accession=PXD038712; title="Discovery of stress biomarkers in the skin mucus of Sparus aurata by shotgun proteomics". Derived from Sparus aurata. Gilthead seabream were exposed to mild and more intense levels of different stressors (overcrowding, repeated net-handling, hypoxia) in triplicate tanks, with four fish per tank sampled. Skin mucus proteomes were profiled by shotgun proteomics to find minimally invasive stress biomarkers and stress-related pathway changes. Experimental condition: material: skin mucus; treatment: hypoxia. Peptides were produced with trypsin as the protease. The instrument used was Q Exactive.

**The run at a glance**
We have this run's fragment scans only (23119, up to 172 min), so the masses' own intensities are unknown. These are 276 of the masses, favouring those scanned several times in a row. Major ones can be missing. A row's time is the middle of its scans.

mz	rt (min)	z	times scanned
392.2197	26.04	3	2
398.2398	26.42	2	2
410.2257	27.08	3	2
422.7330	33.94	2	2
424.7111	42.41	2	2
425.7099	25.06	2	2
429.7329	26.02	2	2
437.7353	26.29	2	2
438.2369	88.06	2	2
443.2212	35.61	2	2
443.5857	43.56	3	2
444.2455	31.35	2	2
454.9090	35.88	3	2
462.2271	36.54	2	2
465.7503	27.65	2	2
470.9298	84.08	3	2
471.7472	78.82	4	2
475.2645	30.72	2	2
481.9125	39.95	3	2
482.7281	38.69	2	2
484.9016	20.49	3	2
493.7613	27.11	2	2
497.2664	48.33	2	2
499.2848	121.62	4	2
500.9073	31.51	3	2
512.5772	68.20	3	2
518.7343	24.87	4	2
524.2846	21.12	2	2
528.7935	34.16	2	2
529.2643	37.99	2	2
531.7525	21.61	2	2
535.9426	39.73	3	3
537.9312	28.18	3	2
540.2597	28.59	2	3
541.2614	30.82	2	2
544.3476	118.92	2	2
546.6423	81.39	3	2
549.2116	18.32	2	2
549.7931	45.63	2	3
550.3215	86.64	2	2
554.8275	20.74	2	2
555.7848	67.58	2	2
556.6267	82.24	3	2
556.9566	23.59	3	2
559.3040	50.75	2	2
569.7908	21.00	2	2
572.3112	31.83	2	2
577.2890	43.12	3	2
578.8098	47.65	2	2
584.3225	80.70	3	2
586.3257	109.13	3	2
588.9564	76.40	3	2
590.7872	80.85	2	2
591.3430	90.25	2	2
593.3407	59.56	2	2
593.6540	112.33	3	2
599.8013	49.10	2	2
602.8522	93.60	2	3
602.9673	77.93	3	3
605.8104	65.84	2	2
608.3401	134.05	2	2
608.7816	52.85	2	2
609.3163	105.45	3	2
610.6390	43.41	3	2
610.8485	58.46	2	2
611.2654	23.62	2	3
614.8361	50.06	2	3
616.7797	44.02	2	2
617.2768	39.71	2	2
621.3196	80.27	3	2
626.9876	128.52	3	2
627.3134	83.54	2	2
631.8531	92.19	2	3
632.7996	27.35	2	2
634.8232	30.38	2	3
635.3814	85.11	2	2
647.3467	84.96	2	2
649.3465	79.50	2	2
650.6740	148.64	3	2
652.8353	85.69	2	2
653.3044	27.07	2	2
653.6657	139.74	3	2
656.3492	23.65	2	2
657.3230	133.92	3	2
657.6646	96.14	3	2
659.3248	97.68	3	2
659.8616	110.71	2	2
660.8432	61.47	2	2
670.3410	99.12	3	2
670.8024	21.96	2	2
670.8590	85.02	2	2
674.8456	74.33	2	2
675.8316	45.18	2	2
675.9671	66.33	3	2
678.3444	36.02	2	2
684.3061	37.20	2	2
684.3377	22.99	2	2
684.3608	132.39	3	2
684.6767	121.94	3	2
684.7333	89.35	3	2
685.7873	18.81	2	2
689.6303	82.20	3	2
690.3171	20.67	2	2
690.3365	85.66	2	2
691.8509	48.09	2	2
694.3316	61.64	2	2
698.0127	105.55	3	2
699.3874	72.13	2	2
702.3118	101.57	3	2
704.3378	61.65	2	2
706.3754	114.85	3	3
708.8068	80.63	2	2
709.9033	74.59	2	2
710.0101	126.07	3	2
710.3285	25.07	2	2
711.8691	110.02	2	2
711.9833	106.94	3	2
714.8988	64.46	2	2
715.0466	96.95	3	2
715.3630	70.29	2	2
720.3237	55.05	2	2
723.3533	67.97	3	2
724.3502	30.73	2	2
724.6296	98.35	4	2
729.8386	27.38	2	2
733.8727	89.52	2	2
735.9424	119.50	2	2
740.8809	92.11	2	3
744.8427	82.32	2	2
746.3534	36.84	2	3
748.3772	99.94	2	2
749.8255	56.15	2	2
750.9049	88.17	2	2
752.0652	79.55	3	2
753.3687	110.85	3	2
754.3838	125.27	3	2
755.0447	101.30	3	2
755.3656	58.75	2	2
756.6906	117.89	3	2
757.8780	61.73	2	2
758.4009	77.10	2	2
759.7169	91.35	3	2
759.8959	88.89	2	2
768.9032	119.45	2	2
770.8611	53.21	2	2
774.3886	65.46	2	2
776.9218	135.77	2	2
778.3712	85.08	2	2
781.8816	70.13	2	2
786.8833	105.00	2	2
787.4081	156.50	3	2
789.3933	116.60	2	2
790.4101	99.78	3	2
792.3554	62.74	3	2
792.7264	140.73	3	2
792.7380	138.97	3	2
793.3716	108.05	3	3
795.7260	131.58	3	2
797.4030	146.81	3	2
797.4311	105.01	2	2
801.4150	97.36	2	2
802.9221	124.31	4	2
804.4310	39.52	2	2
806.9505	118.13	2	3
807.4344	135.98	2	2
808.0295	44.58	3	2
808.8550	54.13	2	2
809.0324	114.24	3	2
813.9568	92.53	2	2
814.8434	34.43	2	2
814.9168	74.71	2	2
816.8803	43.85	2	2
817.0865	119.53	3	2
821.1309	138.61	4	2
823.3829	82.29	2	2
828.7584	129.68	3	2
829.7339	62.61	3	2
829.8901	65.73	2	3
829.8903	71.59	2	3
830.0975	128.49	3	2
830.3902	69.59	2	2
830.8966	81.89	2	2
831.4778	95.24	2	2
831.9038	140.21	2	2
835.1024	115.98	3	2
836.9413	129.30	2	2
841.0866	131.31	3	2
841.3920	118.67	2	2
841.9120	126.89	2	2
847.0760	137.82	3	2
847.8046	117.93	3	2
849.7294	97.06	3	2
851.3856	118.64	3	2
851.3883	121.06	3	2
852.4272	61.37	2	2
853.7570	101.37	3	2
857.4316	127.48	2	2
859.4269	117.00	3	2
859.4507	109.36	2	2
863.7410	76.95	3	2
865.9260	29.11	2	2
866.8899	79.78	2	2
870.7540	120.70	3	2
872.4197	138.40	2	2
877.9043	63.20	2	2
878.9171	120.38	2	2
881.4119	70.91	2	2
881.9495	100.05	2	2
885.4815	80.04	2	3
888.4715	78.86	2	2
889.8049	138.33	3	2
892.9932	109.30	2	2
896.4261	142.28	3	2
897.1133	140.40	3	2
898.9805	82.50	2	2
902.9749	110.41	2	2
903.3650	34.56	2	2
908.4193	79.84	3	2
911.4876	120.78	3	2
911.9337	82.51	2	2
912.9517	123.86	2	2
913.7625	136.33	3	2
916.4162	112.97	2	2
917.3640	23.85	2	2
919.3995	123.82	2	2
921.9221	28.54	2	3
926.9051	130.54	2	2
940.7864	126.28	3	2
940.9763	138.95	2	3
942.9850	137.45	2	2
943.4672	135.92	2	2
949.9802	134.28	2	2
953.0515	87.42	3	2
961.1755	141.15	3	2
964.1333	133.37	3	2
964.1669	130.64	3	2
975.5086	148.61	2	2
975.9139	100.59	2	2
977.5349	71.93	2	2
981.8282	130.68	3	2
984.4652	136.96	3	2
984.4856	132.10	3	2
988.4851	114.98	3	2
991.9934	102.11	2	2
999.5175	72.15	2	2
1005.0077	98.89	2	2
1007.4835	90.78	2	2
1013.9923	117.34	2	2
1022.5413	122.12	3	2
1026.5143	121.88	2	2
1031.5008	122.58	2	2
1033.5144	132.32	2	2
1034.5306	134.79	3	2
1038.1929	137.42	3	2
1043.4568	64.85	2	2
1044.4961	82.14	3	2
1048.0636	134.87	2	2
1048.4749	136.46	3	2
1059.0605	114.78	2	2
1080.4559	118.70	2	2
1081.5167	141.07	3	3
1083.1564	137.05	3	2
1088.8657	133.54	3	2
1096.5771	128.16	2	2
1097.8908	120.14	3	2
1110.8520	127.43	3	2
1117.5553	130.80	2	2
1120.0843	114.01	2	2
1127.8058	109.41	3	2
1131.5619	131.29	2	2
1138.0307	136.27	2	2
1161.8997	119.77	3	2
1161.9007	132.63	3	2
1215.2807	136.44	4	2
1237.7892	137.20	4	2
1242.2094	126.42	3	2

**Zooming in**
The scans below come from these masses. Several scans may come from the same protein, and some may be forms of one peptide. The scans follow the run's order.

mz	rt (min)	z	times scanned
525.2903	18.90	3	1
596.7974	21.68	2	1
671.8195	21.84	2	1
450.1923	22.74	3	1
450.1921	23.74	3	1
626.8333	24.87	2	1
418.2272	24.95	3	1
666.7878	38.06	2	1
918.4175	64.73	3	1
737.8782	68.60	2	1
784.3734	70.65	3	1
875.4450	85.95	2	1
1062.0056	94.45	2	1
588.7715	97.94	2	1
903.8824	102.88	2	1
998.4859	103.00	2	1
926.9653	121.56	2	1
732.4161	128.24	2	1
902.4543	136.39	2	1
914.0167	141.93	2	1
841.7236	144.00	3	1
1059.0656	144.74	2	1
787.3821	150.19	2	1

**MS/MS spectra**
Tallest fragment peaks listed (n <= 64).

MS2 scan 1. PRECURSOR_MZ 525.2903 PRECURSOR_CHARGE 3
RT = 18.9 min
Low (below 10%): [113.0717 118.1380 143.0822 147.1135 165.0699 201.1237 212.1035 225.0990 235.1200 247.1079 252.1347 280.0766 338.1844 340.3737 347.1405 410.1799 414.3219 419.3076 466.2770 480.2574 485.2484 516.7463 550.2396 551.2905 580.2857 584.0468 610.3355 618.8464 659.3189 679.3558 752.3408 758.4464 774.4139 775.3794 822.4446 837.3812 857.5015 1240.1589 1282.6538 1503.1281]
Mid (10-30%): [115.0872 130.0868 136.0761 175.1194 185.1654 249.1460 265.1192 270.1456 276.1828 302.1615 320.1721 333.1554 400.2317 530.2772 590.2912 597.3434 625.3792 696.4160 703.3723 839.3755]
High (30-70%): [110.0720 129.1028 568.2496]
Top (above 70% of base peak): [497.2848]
Peaks accounted for: 175.1194 [y1 +R], 400.2317 [y3 +PQ], 497.2848 [y4 +P], 249.1460 [y4++], 625.3792 [y5 +K], 696.4160 [y6 +A], 618.8464 [y11++], 201.1237 [b2 +LS], 338.1844 [b3 +H], 480.2574 [y4-NH3], 610.3355 [y11-NH3++], 320.1721 [b3-H2O], 252.1347 [internal PTA-H2O], 270.1456 [internal PTA], 110.0720 [Imm-H]
Call: LSHPTAN[Deamidated]RAKPPQR (fairly confident)
Protein: SH3 domain containing 21 (sh3d21, A0A671XET6)

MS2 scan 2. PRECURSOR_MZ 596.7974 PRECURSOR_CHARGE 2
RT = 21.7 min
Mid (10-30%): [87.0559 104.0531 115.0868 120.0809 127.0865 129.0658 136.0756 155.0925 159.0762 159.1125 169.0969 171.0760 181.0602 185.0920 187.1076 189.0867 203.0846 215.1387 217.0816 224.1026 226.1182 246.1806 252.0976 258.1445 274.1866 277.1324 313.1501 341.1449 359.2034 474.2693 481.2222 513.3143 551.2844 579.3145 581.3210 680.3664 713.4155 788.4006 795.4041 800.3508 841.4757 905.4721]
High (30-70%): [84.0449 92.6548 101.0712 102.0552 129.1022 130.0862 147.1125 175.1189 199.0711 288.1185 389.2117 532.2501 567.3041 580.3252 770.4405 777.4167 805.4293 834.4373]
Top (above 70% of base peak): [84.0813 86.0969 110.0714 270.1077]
Peaks accounted for: 147.1125 [y1 +K], 246.1806 [y2 +V], 579.3145 [y5 +SM[Oxidation]V], 680.3664 [y6 +T], 777.4167 [y7 +P], 389.2117 [y7++], 834.4373 [y8 +G], 905.4721 [y9 +A], 217.0816 [b2 +ES], 288.1185 [b3 +A], 129.1022 [y1-H2O], 130.0862 [y1-NH3], 713.4155 [y7-CH4SO], 770.4405 [y8-CH4SO], 841.4757 [y9-CH4SO], 199.0711 [b2-H2O], 270.1077 [b3-H2O], 341.1449 [b4-H2O], 102.0552 [a1], 189.0867 [a2], 226.1182 [internal AGP], 84.0449 [Imm-E-H2O], 84.0813 [Imm-K-NH3], 104.0531 [Imm-M]
Call: ESAAGPTSM[Oxidation]VVK (confident)
Protein: Carnitine deficiency-associated gene expressed in ventricle 3 (CDV3, A0A671XH40)

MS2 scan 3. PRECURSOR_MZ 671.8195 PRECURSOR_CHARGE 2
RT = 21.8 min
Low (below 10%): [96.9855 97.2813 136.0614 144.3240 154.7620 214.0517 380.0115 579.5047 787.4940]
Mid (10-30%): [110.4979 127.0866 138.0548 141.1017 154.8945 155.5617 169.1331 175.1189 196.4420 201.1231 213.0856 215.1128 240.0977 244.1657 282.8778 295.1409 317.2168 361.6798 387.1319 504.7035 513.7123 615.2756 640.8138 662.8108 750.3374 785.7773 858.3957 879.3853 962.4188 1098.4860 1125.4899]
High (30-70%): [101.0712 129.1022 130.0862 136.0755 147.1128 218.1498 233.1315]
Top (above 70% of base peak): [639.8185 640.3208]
Peaks accounted for: 147.1128 [y1 +K], 218.1498 [y2 +A], 317.2168 [y3 +V], 615.2756 [y10++], 201.1231 [b2 +LS], 750.3374 [b6], 879.3853 [b7 +E], 513.7123 [b8++ +M[Oxidation]], 1125.4899 [b9 +V], 129.1022 [y1-H2O], 130.0862 [y1-NH3], 962.4188 [y8-NH3], 504.7035 [b8-H2O++], 639.8185 [precursor-CH4SO++], 662.8108 [precursor-H2O++], 136.0755 [Imm-Y], 640.3208 [precursor-CH4SO++ M+1]
Call: LSYDRDEM[Oxidation]VAK (confident)
Protein: Transaldolase (TALDO1, A0A671TRA6)

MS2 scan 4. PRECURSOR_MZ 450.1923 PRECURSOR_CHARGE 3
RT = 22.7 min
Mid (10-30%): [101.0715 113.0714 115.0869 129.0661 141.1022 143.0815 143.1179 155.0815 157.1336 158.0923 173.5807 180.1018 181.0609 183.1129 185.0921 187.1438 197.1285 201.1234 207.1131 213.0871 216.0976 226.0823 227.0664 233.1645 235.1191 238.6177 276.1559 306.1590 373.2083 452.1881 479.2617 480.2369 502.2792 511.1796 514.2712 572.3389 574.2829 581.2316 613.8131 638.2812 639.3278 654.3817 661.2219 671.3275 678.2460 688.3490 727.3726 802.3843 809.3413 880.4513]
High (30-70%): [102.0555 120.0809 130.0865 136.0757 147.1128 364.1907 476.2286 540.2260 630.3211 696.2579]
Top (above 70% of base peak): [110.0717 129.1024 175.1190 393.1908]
Peaks accounted for: 175.1190 [y1 +R], 306.1590 [y2 +M], 393.1908 [y3 +S], 540.2260 [y4 +M[Oxidation]], 452.1881 [b4], 581.2316 [b5 +E], 696.2579 [b6 +D], 809.3413 [b7 +L], 476.2286 [y4-CH4SO], 678.2460 [b6-H2O], 158.0923 [a2], 511.1796 [internal HEED], 102.0555 [Imm-E], 110.0717 [Imm-H]
Call: ANHEEDLM[Oxidation]SMR (confident)
Protein: Keratin, type I cytoskeletal 13-like (LOC115576003, A0A671WE89) (or a close relative)

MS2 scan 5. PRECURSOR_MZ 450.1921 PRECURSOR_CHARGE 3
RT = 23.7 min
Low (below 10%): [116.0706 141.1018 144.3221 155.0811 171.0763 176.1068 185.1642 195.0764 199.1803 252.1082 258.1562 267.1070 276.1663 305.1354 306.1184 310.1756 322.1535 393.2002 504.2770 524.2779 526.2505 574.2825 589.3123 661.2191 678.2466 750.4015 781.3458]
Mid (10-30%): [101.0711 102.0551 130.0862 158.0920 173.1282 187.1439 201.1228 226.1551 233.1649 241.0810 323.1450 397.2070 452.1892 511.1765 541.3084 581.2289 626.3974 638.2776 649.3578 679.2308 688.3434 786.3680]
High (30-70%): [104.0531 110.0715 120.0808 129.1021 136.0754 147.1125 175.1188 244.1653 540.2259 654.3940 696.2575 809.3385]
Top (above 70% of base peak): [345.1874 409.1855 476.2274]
The same precursor as scan 4. A modification may sit on another residue here, which would move the fragments between the two sites. Shared peaks include that scan's b4, b5, b6, b7, y1 and y4.
Peaks accounted for: 175.1188 [y1 +R], 322.1535 [y2 +M[Oxidation]], 409.1855 [y3 +S], 540.2259 [y4 +M], 323.1450 [b3 +ANH], 452.1892 [b4 +E], 581.2289 [b5 +E], 696.2575 [b6 +D], 809.3385 [b7 +L], 258.1562 [y2-CH4SO], 345.1874 [y3-CH4SO], 476.2274 [y4-CH4SO], 589.3123 [y5-CH4SO], 305.1354 [b3-H2O], 306.1184 [b3-NH3], 678.2466 [b6-H2O], 679.2308 [b6-NH3], 158.0920 [a2], 781.3458 [a7], 511.1765 [internal HEED], 102.0551 [Imm-E], 104.0531 [Imm-M], 110.0715 [Imm-H]
Call: ANHEEDLMSM[Oxidation]R (confident)
Protein: Keratin, type I cytoskeletal 13-like (LOC115576003, A0A671WE89) (or a close relative)

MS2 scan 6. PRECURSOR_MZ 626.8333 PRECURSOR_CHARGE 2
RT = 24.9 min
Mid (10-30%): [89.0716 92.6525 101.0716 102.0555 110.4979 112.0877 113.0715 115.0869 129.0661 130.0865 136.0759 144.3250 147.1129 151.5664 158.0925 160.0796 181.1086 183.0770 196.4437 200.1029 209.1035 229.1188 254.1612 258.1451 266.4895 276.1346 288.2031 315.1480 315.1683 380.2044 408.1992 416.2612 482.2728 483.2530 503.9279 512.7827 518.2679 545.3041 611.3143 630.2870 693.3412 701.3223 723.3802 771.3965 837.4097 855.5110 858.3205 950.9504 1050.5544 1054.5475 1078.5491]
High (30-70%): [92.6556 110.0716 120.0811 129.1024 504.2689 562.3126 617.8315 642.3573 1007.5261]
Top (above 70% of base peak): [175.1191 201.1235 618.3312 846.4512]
Peaks accounted for: 175.1191 [y1 +R], 288.2031 [y2 +L], 416.2612 [y3 +Q], 545.3041 [y4 +E], 642.3573 [y5 +P], 771.3965 [y6 +E], 512.7827 [y8++ +PR], 562.3126 [y9++ +V], 229.1188 [b2 +EV], 482.2728 [b4 +PR], 611.3143 [b5 +E], 837.4097 [b7 +PE], 1078.5491 [b9 +QL], 158.0925 [y1-NH3], 1007.5261 [y8-NH3], 504.2689 [y8-NH3++], 102.0555 [a1], 201.1235 [a2], 1050.5544 [a9], 617.8315 [precursor-H2O++], 254.1612 [internal PR], 101.0716 [Imm-Q], 112.0877 [Imm-R-NH3]
Call: EVPREPEQLR (confident)
Protein: Heterogeneous nuclear ribonucleoprotein A1b (HNRNPA1L2, A0A671X7L2)

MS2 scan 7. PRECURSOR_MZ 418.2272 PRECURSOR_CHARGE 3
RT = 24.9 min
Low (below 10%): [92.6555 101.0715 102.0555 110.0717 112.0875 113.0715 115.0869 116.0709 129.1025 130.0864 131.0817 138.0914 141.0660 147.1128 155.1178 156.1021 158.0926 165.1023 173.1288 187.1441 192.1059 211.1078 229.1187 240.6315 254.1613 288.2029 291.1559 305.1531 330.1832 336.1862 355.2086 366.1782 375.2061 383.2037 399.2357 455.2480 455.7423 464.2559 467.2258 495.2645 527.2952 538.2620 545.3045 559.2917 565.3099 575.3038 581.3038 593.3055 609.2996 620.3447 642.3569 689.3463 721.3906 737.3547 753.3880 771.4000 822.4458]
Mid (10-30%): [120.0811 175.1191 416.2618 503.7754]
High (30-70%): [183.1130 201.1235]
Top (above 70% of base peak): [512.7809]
The same neutral mass as scan 6, at another charge and at about the same time. Shared peaks include that scan's b2, y1, y2, y3, y4, y5, y6 and y8++.
Peaks accounted for: 175.1191 [y1 +R], 288.2029 [y2 +L], 416.2618 [y3 +Q], 545.3045 [y4 +E], 642.3569 [y5 +P], 771.4000 [y6 +E], 464.2559 [y7++ +R], 512.7809 [y8++ +P], 229.1187 [b2 +EV], 158.0926 [y1-NH3], 399.2357 [y3-NH3], 527.2952 [y4-H2O], 753.3880 [y6-H2O], 455.2480 [y7-H2O++], 455.7423 [y7-NH3++], 503.7754 [y8-H2O++], 211.1078 [b2-H2O], 593.3055 [b5-H2O], 102.0555 [a1], 201.1235 [a2], 254.1613 [internal PR], 383.2037 [internal PRE], 609.2996 [internal PREPE], 737.3547 [internal PREPEQ], 101.0715 [Imm-Q], 112.0875 [Imm-R-NH3]
Call: EVPREPEQLR (confident)
Protein: Heterogeneous nuclear ribonucleoprotein A1b (HNRNPA1L2, A0A671X7L2)

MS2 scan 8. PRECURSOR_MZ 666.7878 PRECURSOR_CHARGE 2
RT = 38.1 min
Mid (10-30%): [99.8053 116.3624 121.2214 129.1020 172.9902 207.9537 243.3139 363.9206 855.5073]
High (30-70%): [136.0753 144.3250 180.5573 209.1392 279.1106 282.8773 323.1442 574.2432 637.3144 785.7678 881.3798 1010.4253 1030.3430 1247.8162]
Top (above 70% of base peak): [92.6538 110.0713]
Peaks accounted for: 637.3144 [y5], 881.3798 [y7 +ED], 1010.4253 [y8 +E], 574.2432 [y9++ +H], 323.1442 [b3 +ANH], 110.0713 [Imm-H]
Call: ANHEEDLMSMR (fairly confident)
Protein: Keratin, type I cytoskeletal 13-like (LOC115576003, A0A671WE89) (or a close relative)

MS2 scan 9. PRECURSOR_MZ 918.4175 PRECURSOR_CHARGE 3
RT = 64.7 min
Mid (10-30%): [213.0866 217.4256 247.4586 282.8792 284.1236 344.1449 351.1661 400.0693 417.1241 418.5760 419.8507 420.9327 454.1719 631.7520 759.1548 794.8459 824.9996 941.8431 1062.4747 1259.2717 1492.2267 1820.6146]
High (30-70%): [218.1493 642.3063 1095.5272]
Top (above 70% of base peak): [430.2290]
Peaks accounted for: 218.1493 [y2 +AK], 430.2290 [y4 +PD], 642.3063 [y6 +PD], 1095.5272 [y10], 344.1449 [b3 +IDD], 213.0866 [internal PD], 284.1236 [internal PDA], 417.1241 [internal DDAD]
Call: IDDADDTKPEEWDKPENIPDPDAK (tentative)
Protein: Calreticulin (calr3b, A0A671YW03), if the peptide is right

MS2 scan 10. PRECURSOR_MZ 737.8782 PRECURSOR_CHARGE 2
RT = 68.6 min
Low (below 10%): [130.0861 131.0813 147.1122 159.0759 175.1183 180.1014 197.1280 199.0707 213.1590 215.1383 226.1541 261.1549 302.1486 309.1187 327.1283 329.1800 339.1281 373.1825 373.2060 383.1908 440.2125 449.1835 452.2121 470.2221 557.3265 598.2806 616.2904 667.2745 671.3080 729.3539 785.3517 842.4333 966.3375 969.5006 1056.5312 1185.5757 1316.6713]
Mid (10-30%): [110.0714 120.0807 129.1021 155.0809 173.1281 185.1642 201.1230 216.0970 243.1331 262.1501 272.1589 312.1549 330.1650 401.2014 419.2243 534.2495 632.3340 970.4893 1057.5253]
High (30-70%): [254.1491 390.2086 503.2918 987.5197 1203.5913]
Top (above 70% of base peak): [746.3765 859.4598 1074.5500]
Peaks accounted for: 175.1183 [y1 +R], 262.1501 [y2 +S], 390.2086 [y3 +Q], 503.2918 [y4 +I], 632.3340 [y5 +E], 746.3765 [y6 +N], 859.4598 [y7 +L], 987.5197 [y8 +Q], 1074.5500 [y9 +S], 1203.5913 [y10 +E], 1316.6713 [y11 +L], 159.0759 [b2 +AS], 272.1589 [b3 +L], 401.2014 [b4 +E], 616.2904 [b6 +SQ], 373.1825 [y3-NH3], 842.4333 [y7-NH3], 969.5006 [y8-H2O], 970.4893 [y8-NH3], 1056.5312 [y9-H2O], 1057.5253 [y9-NH3], 1185.5757 [y10-H2O], 254.1491 [b3-H2O], 383.1908 [b4-H2O], 470.2221 [b5-H2O], 598.2806 [b6-H2O], 131.0813 [a2], 373.2060 [a4], 173.1281 [internal SL-CO], 201.1230 [internal SL], 215.1383 [internal LE-CO], 216.0970 [internal SQ], 243.1331 [internal LE], 312.1549 [internal SLE-H2O], 329.1800 [internal SQL], 330.1650 [internal SLE]
Call: ASLESQLNEIQSR (confident)
Protein: Keratin, type I cytoskeletal 13-like (LOC115576003, A0A671WE89) (or a close relative)

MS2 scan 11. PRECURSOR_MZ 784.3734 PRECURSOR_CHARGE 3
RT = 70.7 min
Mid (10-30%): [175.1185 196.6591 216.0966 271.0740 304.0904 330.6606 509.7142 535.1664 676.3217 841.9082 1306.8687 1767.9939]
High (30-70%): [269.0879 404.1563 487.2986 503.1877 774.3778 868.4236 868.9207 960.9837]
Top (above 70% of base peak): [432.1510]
Peaks accounted for: 175.1185 [y1 +R], 487.2986 [y5], 774.3778 [y14++], 868.4236 [y16++ +ST], 269.0879 [b3 +N[Ammonia-loss]NG], 432.1510 [b4 +Y], 503.1877 [b5 +A], 404.1563 [a4], 216.0966 [internal TN], 868.9207 [y16++ M+1]
Call: N[Ammonia-loss]NGYAISTPTNEQYRGDGIAAR (doubtful); NN[Ammonia-loss]GYAISTPTNEQYRGDGIAAR (doubtful)
Protein: 2-oxoisovalerate dehydrogenase subunit alpha (BCKDHA, A0A671XLX9), if the peptide is right

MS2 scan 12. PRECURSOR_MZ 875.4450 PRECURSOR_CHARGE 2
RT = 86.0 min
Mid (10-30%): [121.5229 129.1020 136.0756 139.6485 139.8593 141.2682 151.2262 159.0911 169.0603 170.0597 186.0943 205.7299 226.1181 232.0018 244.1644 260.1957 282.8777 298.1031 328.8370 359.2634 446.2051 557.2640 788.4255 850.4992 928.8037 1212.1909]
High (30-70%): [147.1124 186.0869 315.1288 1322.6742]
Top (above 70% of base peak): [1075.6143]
Peaks accounted for: 147.1124 [y1 +K], 260.1957 [y2 +L], 359.2634 [y3 +V], 850.4992 [y8], 1075.6143 [y10 +PQ], 1322.6742 [y12 +SC[Carbamidomethyl]], 186.0869 [b2 +GQ], 315.1288 [b3 +E], 129.1020 [y1-H2O], 169.0603 [b2-NH3], 298.1031 [b3-NH3], 226.1181 [internal PQ], 446.2051 [internal PQGY], 136.0756 [Imm-Y]
Call: GQELSC[Carbamidomethyl]PQGYTGLVLK (confident)
Protein: Ribonuclease H2, subunit C (rnaseh2c, A0A671X010)

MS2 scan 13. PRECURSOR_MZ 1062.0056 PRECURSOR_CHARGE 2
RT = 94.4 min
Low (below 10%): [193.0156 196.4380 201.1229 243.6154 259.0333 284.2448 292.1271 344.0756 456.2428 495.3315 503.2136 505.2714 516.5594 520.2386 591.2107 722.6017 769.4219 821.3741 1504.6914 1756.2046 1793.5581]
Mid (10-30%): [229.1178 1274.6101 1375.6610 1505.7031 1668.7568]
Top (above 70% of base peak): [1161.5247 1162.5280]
Peaks accounted for: 505.2714 [y5], 821.3741 [y8 +NSD], 1161.5247 [y11 +PGW], 1274.6101 [y12 +L], 1375.6610 [y13 +T], 1504.6914 [y14 +E], 229.1178 [b2 +VE], 456.2428 [b4 +VQ], 201.1229 [a2], 292.1271 [internal QY], 520.2386 [internal EVQY], 1162.5280 [y11 M+1], 1505.7031 [y14 M+1]
Call: VEVQYETLPGWNSDTSAAR (fairly confident)
Protein: Adenylosuccinate synthetase isozyme 2 (ADSS2, A0A671YIF1)

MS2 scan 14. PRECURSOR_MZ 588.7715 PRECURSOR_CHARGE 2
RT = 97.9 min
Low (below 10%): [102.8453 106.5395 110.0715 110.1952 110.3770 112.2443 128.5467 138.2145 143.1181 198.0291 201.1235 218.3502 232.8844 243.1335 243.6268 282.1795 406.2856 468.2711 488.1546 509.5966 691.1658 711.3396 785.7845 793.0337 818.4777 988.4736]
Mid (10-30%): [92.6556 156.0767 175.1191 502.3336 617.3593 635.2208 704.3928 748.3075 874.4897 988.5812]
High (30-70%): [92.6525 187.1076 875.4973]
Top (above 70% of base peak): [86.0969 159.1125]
Peaks accounted for: 156.0767 [y1 +H], 488.1546 [y4 +GC[Carbamidomethyl]D], 635.2208 [y5 +F], 748.3075 [y6 +L], 187.1076 [b2 +VS], 282.1795 [b3-H2O], 159.1125 [a2], 201.1235 [internal SL], 243.1335 [internal LE], 86.0969 [Imm-L/I], 110.0715 [Imm-H]
Call: VSLELFGC[Carbamidomethyl]DH (confident)
Protein: Hemopexin (hpxa, A0A671W147)

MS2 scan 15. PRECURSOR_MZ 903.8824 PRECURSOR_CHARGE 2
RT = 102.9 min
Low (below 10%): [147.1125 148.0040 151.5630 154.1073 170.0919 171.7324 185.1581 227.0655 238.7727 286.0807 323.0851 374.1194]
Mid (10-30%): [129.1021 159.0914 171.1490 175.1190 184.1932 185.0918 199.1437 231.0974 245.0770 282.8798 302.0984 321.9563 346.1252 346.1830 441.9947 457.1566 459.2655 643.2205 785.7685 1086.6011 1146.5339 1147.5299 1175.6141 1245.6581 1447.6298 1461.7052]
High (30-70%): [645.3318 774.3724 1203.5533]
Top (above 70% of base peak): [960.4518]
Peaks accounted for: 175.1190 [y1 +R], 346.1830 [y3 +NG], 459.2655 [y4 +L], 645.3318 [y6 +GE], 774.3724 [y7 +E], 960.4518 [y8 +W], 1146.5339 [y9 +W], 1203.5533 [y10 +G], 1447.6298 [y12 +DE], 231.0974 [b2 +ET], 457.1566 [b4-H2O], 643.2205 [b6-H2O], 227.0655 [internal ED-H2O], 245.0770 [internal ED], 302.0984 [internal DEG], 346.1252 [internal TED], 374.1194 [internal EDE], 159.0914 [Imm-W], 1147.5299 [y9 M+1]
Call: ETEDEGWWEGELNGR (confident)
Protein: SH3 domain containing 21 (sh3d21, A0A671XET6)

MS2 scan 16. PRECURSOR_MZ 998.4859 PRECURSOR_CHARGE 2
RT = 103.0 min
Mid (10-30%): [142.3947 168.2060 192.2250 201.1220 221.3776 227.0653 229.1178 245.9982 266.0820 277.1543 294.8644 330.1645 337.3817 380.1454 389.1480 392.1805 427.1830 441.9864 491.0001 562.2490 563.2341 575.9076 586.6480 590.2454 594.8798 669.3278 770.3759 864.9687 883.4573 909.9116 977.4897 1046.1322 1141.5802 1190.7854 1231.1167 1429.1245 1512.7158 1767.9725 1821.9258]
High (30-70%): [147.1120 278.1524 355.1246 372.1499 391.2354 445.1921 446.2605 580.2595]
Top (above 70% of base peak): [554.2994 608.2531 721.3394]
Peaks accounted for: nothing assigned
Call: no peptide assigned

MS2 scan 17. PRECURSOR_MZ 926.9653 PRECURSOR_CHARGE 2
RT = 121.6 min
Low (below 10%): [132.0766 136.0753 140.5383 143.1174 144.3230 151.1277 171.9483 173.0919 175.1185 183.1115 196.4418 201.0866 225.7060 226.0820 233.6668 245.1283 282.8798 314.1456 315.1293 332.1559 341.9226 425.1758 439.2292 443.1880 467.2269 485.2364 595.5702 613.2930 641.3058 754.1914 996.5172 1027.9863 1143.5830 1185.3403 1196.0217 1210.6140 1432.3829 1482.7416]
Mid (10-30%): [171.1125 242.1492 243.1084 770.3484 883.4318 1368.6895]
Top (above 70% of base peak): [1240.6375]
Peaks accounted for: 175.1185 [y1 +R], 439.2292 [y3 +TY], 641.3058 [y5 +AM], 770.3484 [y6 +E], 883.4318 [y7 +I], 996.5172 [y8 +L], 1143.5830 [y9 +F], 1240.6375 [y10 +P], 1368.6895 [y11 +Q], 1482.7416 [y12 +N], 171.1125 [b2 +AV], 242.1492 [b3 +A], 485.2364 [b5 +EN], 613.2930 [b6 +Q], 467.2269 [b5-H2O], 143.1174 [a2], 173.0919 [internal AE-CO], 201.0866 [internal AE], 243.1084 [internal NQ], 245.1283 [internal PF], 315.1293 [internal AEN], 443.1880 [internal AENQ], 136.0753 [Imm-Y]
Call: AVAENQPFLIEAMTYR (confident)
Protein: 2-oxoisovalerate dehydrogenase subunit alpha (BCKDHA, A0A671XLX9)

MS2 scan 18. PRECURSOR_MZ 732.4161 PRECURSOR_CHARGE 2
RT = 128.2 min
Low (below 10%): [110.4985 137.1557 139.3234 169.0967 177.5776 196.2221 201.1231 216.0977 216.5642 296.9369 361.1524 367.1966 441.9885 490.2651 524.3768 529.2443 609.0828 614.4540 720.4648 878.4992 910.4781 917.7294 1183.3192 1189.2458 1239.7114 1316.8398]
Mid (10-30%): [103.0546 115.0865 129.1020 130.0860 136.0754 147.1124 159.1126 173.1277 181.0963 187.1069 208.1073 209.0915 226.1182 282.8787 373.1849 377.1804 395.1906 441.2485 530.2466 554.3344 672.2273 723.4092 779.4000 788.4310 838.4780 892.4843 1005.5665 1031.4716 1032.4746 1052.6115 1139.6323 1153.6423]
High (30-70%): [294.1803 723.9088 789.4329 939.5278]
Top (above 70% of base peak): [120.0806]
Peaks accounted for: 147.1124 [y1 +K], 294.1803 [y2 +F], 441.2485 [y3 +F], 554.3344 [y4 +L], 838.4780 [y7 +GNL], 939.5278 [y8 +T], 1052.6115 [y9 +L], 226.1182 [b2 +QP], 129.1020 [y1-H2O], 130.0860 [y1-NH3], 208.1073 [b2-H2O], 209.0915 [b2-NH3], 395.1906 [b4-NH3], 779.4000 [b8-H2O], 892.4843 [b9-H2O], 1005.5665 [b10-H2O], 723.4092 [precursor-H2O++], 159.1126 [internal VS-CO], 169.0967 [internal VS-H2O], 173.1277 [internal SL-CO], 187.1069 [internal VS], 201.1231 [internal SL], 120.0806 [Imm-F], 723.9088 [precursor-H2O++ M+1]
Call: QPVSLTGNLLFFK (confident)
Protein: D-3-phosphoglycerate dehydrogenase (PHGDH, A0A671YUI3)

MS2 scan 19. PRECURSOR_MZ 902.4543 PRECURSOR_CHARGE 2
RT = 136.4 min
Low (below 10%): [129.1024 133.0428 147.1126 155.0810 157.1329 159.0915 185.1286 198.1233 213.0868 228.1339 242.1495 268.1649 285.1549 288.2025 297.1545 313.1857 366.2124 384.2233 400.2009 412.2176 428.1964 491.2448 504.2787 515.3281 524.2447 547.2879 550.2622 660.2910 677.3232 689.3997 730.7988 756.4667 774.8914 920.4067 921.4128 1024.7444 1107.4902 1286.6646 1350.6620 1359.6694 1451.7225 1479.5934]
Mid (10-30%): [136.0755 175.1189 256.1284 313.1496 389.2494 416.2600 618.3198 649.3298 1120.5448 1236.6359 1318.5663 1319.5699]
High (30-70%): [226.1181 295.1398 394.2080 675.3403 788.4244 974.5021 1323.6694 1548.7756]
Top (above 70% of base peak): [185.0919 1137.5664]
Peaks accounted for: 175.1189 [y1 +R], 288.2025 [y2 +L], 389.2494 [y3 +T], 504.2787 [y4 +D], 618.3198 [y5 +N], 675.3403 [y6 +G], 788.4244 [y7 +L], 974.5021 [y8 +W], 1137.5664 [y9 +Y], 1236.6359 [y10 +V], 1323.6694 [y11 +S], 1451.7225 [y12 +Q], 1548.7756 [y13 +P], 774.8914 [y13++], 185.0919 [b2 +[Acetyl]-AA], 256.1284 [b3 +A], 1120.5448 [y9-NH3], 550.2622 [b6-H2O], 649.3298 [b7-H2O], 228.1339 [a3], 198.1233 [internal PQ-CO], 226.1181 [internal PQ], 285.1549 [internal LGN], 295.1398 [internal PQS-H2O], 297.1545 [internal APQ], 313.1496 [internal PQS], 412.2176 [internal PQSV], 136.0755 [Imm-Y], 159.0915 [Imm-W]
Call: [Acetyl]-AAAPQSVYWLGNDTLR (confident)
Protein: Xaa-Pro dipeptidase (PEPD, A0A671XC45)

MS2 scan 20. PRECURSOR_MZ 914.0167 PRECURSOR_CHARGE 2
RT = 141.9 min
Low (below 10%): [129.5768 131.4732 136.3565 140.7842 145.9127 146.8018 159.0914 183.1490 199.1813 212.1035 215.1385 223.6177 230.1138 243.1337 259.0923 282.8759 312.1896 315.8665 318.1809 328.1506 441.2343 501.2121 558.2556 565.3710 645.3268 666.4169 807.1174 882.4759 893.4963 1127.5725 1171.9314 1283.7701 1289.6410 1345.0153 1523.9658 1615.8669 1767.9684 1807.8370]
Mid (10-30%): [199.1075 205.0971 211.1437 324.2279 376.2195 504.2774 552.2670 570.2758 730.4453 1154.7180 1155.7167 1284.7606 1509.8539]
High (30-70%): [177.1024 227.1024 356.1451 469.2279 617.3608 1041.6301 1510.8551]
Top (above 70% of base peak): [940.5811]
Peaks accounted for: 376.2195 [y3 +TQK], 504.2774 [y4 +Q], 617.3608 [y5 +L], 730.4453 [y6 +I], 940.5811 [y8 +PL], 1041.6301 [y9 +T], 1154.7180 [y10 +L], 1509.8539 [y13 +PEE], 205.0971 [b2 +GF], 318.1809 [b3 +L], 177.1024 [a2], 312.1896 [internal LTP], 324.2279 [internal PLI], 356.1451 [internal PEE], 441.2343 [internal ELTP], 469.2279 [internal LPEE], 565.3710 [internal PLILQ], 570.2758 [internal PEELT], 666.4169 [internal PLILQT], 1510.8551 [y13 M+1]
Call: GFLPEELTPLILQTQK (confident)
Protein: Electron transfer flavoprotein subunit alpha, mitochondrial (ETFA, A0A671XRW6)

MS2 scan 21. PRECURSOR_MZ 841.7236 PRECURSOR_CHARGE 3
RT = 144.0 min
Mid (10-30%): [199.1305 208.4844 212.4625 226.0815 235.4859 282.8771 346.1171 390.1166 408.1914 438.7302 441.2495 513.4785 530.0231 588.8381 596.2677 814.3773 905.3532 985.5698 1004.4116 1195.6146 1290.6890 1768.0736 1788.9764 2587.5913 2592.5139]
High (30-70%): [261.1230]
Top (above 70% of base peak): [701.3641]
Peaks accounted for: 441.2495 [y3 +FFK], 701.3641 [y5 +PY], 346.1171 [b3 +C[Carbamidomethyl]QG], 905.3532 [b8], 1004.4116 [b9 +V], 408.1914 [internal PYF]
Call: C[Carbamidomethyl]QGLEMDAVAVNEEYIPYFFK (fairly confident)
Protein: Hemopexin (hpxa, A0A671W147)

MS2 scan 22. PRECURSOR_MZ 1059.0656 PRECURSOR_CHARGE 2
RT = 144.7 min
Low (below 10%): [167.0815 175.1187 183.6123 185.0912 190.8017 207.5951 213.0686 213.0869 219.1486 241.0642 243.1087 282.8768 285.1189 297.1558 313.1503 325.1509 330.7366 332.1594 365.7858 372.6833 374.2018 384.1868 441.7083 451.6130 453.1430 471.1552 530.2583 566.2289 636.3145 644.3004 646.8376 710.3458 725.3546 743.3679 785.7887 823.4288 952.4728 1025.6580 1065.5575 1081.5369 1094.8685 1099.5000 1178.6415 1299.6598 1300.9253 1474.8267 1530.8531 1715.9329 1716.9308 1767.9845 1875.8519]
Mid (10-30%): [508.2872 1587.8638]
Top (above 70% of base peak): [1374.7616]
Peaks accounted for: 175.1187 [y1 +R], 508.2872 [y4 +SVF], 710.3458 [y6 +SD], 823.4288 [y7 +L], 952.4728 [y8 +E], 1065.5575 [y9 +L], 1178.6415 [y10 +L], 1374.7616 [y12 +PV], 1530.8531 [y14 +GV], 1587.8638 [y15 +G], 1715.9329 [y16 +Q], 530.2583 [b6], 644.3004 [b8 +GG], 743.3679 [b9 +V], 285.1189 [b4-H2O], 384.1868 [b5-H2O], 725.3546 [b9-H2O], 243.1087 [internal QGG], 1716.9308 [y16 M+1]
Call: ASGSVQGGVPVLLELSDSVFR (confident)
Protein: D-3-phosphoglycerate dehydrogenase (PHGDH, A0A671YUI3)

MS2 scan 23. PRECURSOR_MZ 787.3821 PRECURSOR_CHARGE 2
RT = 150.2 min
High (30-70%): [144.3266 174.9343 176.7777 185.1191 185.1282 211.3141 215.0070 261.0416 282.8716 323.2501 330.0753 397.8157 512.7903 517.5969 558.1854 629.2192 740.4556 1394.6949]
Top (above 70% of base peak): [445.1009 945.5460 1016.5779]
Peaks accounted for: 945.5460 [y8], 1016.5779 [y9 +A], 330.0753 [b3 +C[Pyro-carbamidomethyl]GE], 445.1009 [b4 +D], 558.1854 [b5 +I], 629.2192 [b6 +A]
Call: C[Pyro-carbamidomethyl]GEDIALQIVDMVK (tentative)
Protein: D-3-phosphoglycerate dehydrogenase (PHGDH, A0A671YUI3), if the peptide is right

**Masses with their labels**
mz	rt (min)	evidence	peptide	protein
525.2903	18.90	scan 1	LSHPTAN[Deamidated]RAKPPQR	sh3d21
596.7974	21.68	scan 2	ESAAGPTSM[Oxidation]VVK	CDV3
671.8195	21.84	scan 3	LSYDRDEM[Oxidation]VAK	TALDO1
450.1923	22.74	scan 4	ANHEEDLM[Oxidation]SMR	Keratin, type I cytoskeletal 13-like (A0A671WE89) (or a close relative)
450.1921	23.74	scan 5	ANHEEDLMSM[Oxidation]R	Keratin, type I cytoskeletal 13-like (A0A671WE89) (or a close relative)
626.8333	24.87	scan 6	EVPREPEQLR	HNRNPA1L2
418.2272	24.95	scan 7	EVPREPEQLR	HNRNPA1L2
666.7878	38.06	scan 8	ANHEEDLMSMR	Keratin, type I cytoskeletal 13-like (A0A671WE89) (or a close relative)
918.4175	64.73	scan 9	IDDADDTKPEEWDKPENIPDPDAK (uncertain)	calr3b, if the peptide is right
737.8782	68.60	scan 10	ASLESQLNEIQSR	Keratin, type I cytoskeletal 13-like (A0A671WE89) (or a close relative)
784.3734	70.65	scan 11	N[Ammonia-loss]NGYAISTPTNEQYRGDGIAAR (only a guess)	BCKDHA, if the peptide is right
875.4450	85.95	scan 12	GQELSC[Carbamidomethyl]PQGYTGLVLK	rnaseh2c
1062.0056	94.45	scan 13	VEVQYETLPGWNSDTSAAR	ADSS2
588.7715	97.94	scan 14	VSLELFGC[Carbamidomethyl]DH	hpxa
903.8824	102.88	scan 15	ETEDEGWWEGELNGR	sh3d21
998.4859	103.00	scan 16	no label	-
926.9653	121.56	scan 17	AVAENQPFLIEAMTYR	BCKDHA
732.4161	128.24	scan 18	QPVSLTGNLLFFK	PHGDH
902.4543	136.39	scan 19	[Acetyl]-AAAPQSVYWLGNDTLR	PEPD
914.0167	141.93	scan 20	GFLPEELTPLILQTQK	ETFA
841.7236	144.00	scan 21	C[Carbamidomethyl]QGLEMDAVAVNEEYIPYFFK	hpxa
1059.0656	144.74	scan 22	ASGSVQGGVPVLLELSDSVFR	PHGDH
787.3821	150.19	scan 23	C[Pyro-carbamidomethyl]GEDIALQIVDMVK (only a guess)	PHGDH, if the peptide is right

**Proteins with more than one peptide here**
- Scans 1 and 15: 2 peptides of SH3 domain containing 21 (sh3d21, A0A671XET6). These scans cover residues 207-221 and 346-359 of its 494 residues.
- Scans 4, 5, 8 and 10: 2 peptides of Keratin, type I cytoskeletal 13-like (LOC115576003, A0A671WE89). These scans cover residues 237-247 and 339-351 of its 409 residues.
- Scans 14 and 21: 2 peptides of Hemopexin (hpxa, A0A671W147). These scans cover residues 30-50 and 416-425 of its 425 residues.
- Scans 18 and 22: 2 peptides of D-3-phosphoglycerate dehydrogenase (PHGDH, A0A671YUI3). These scans cover residues 432-465 of its 528 residues. Scan 23 may belong here too.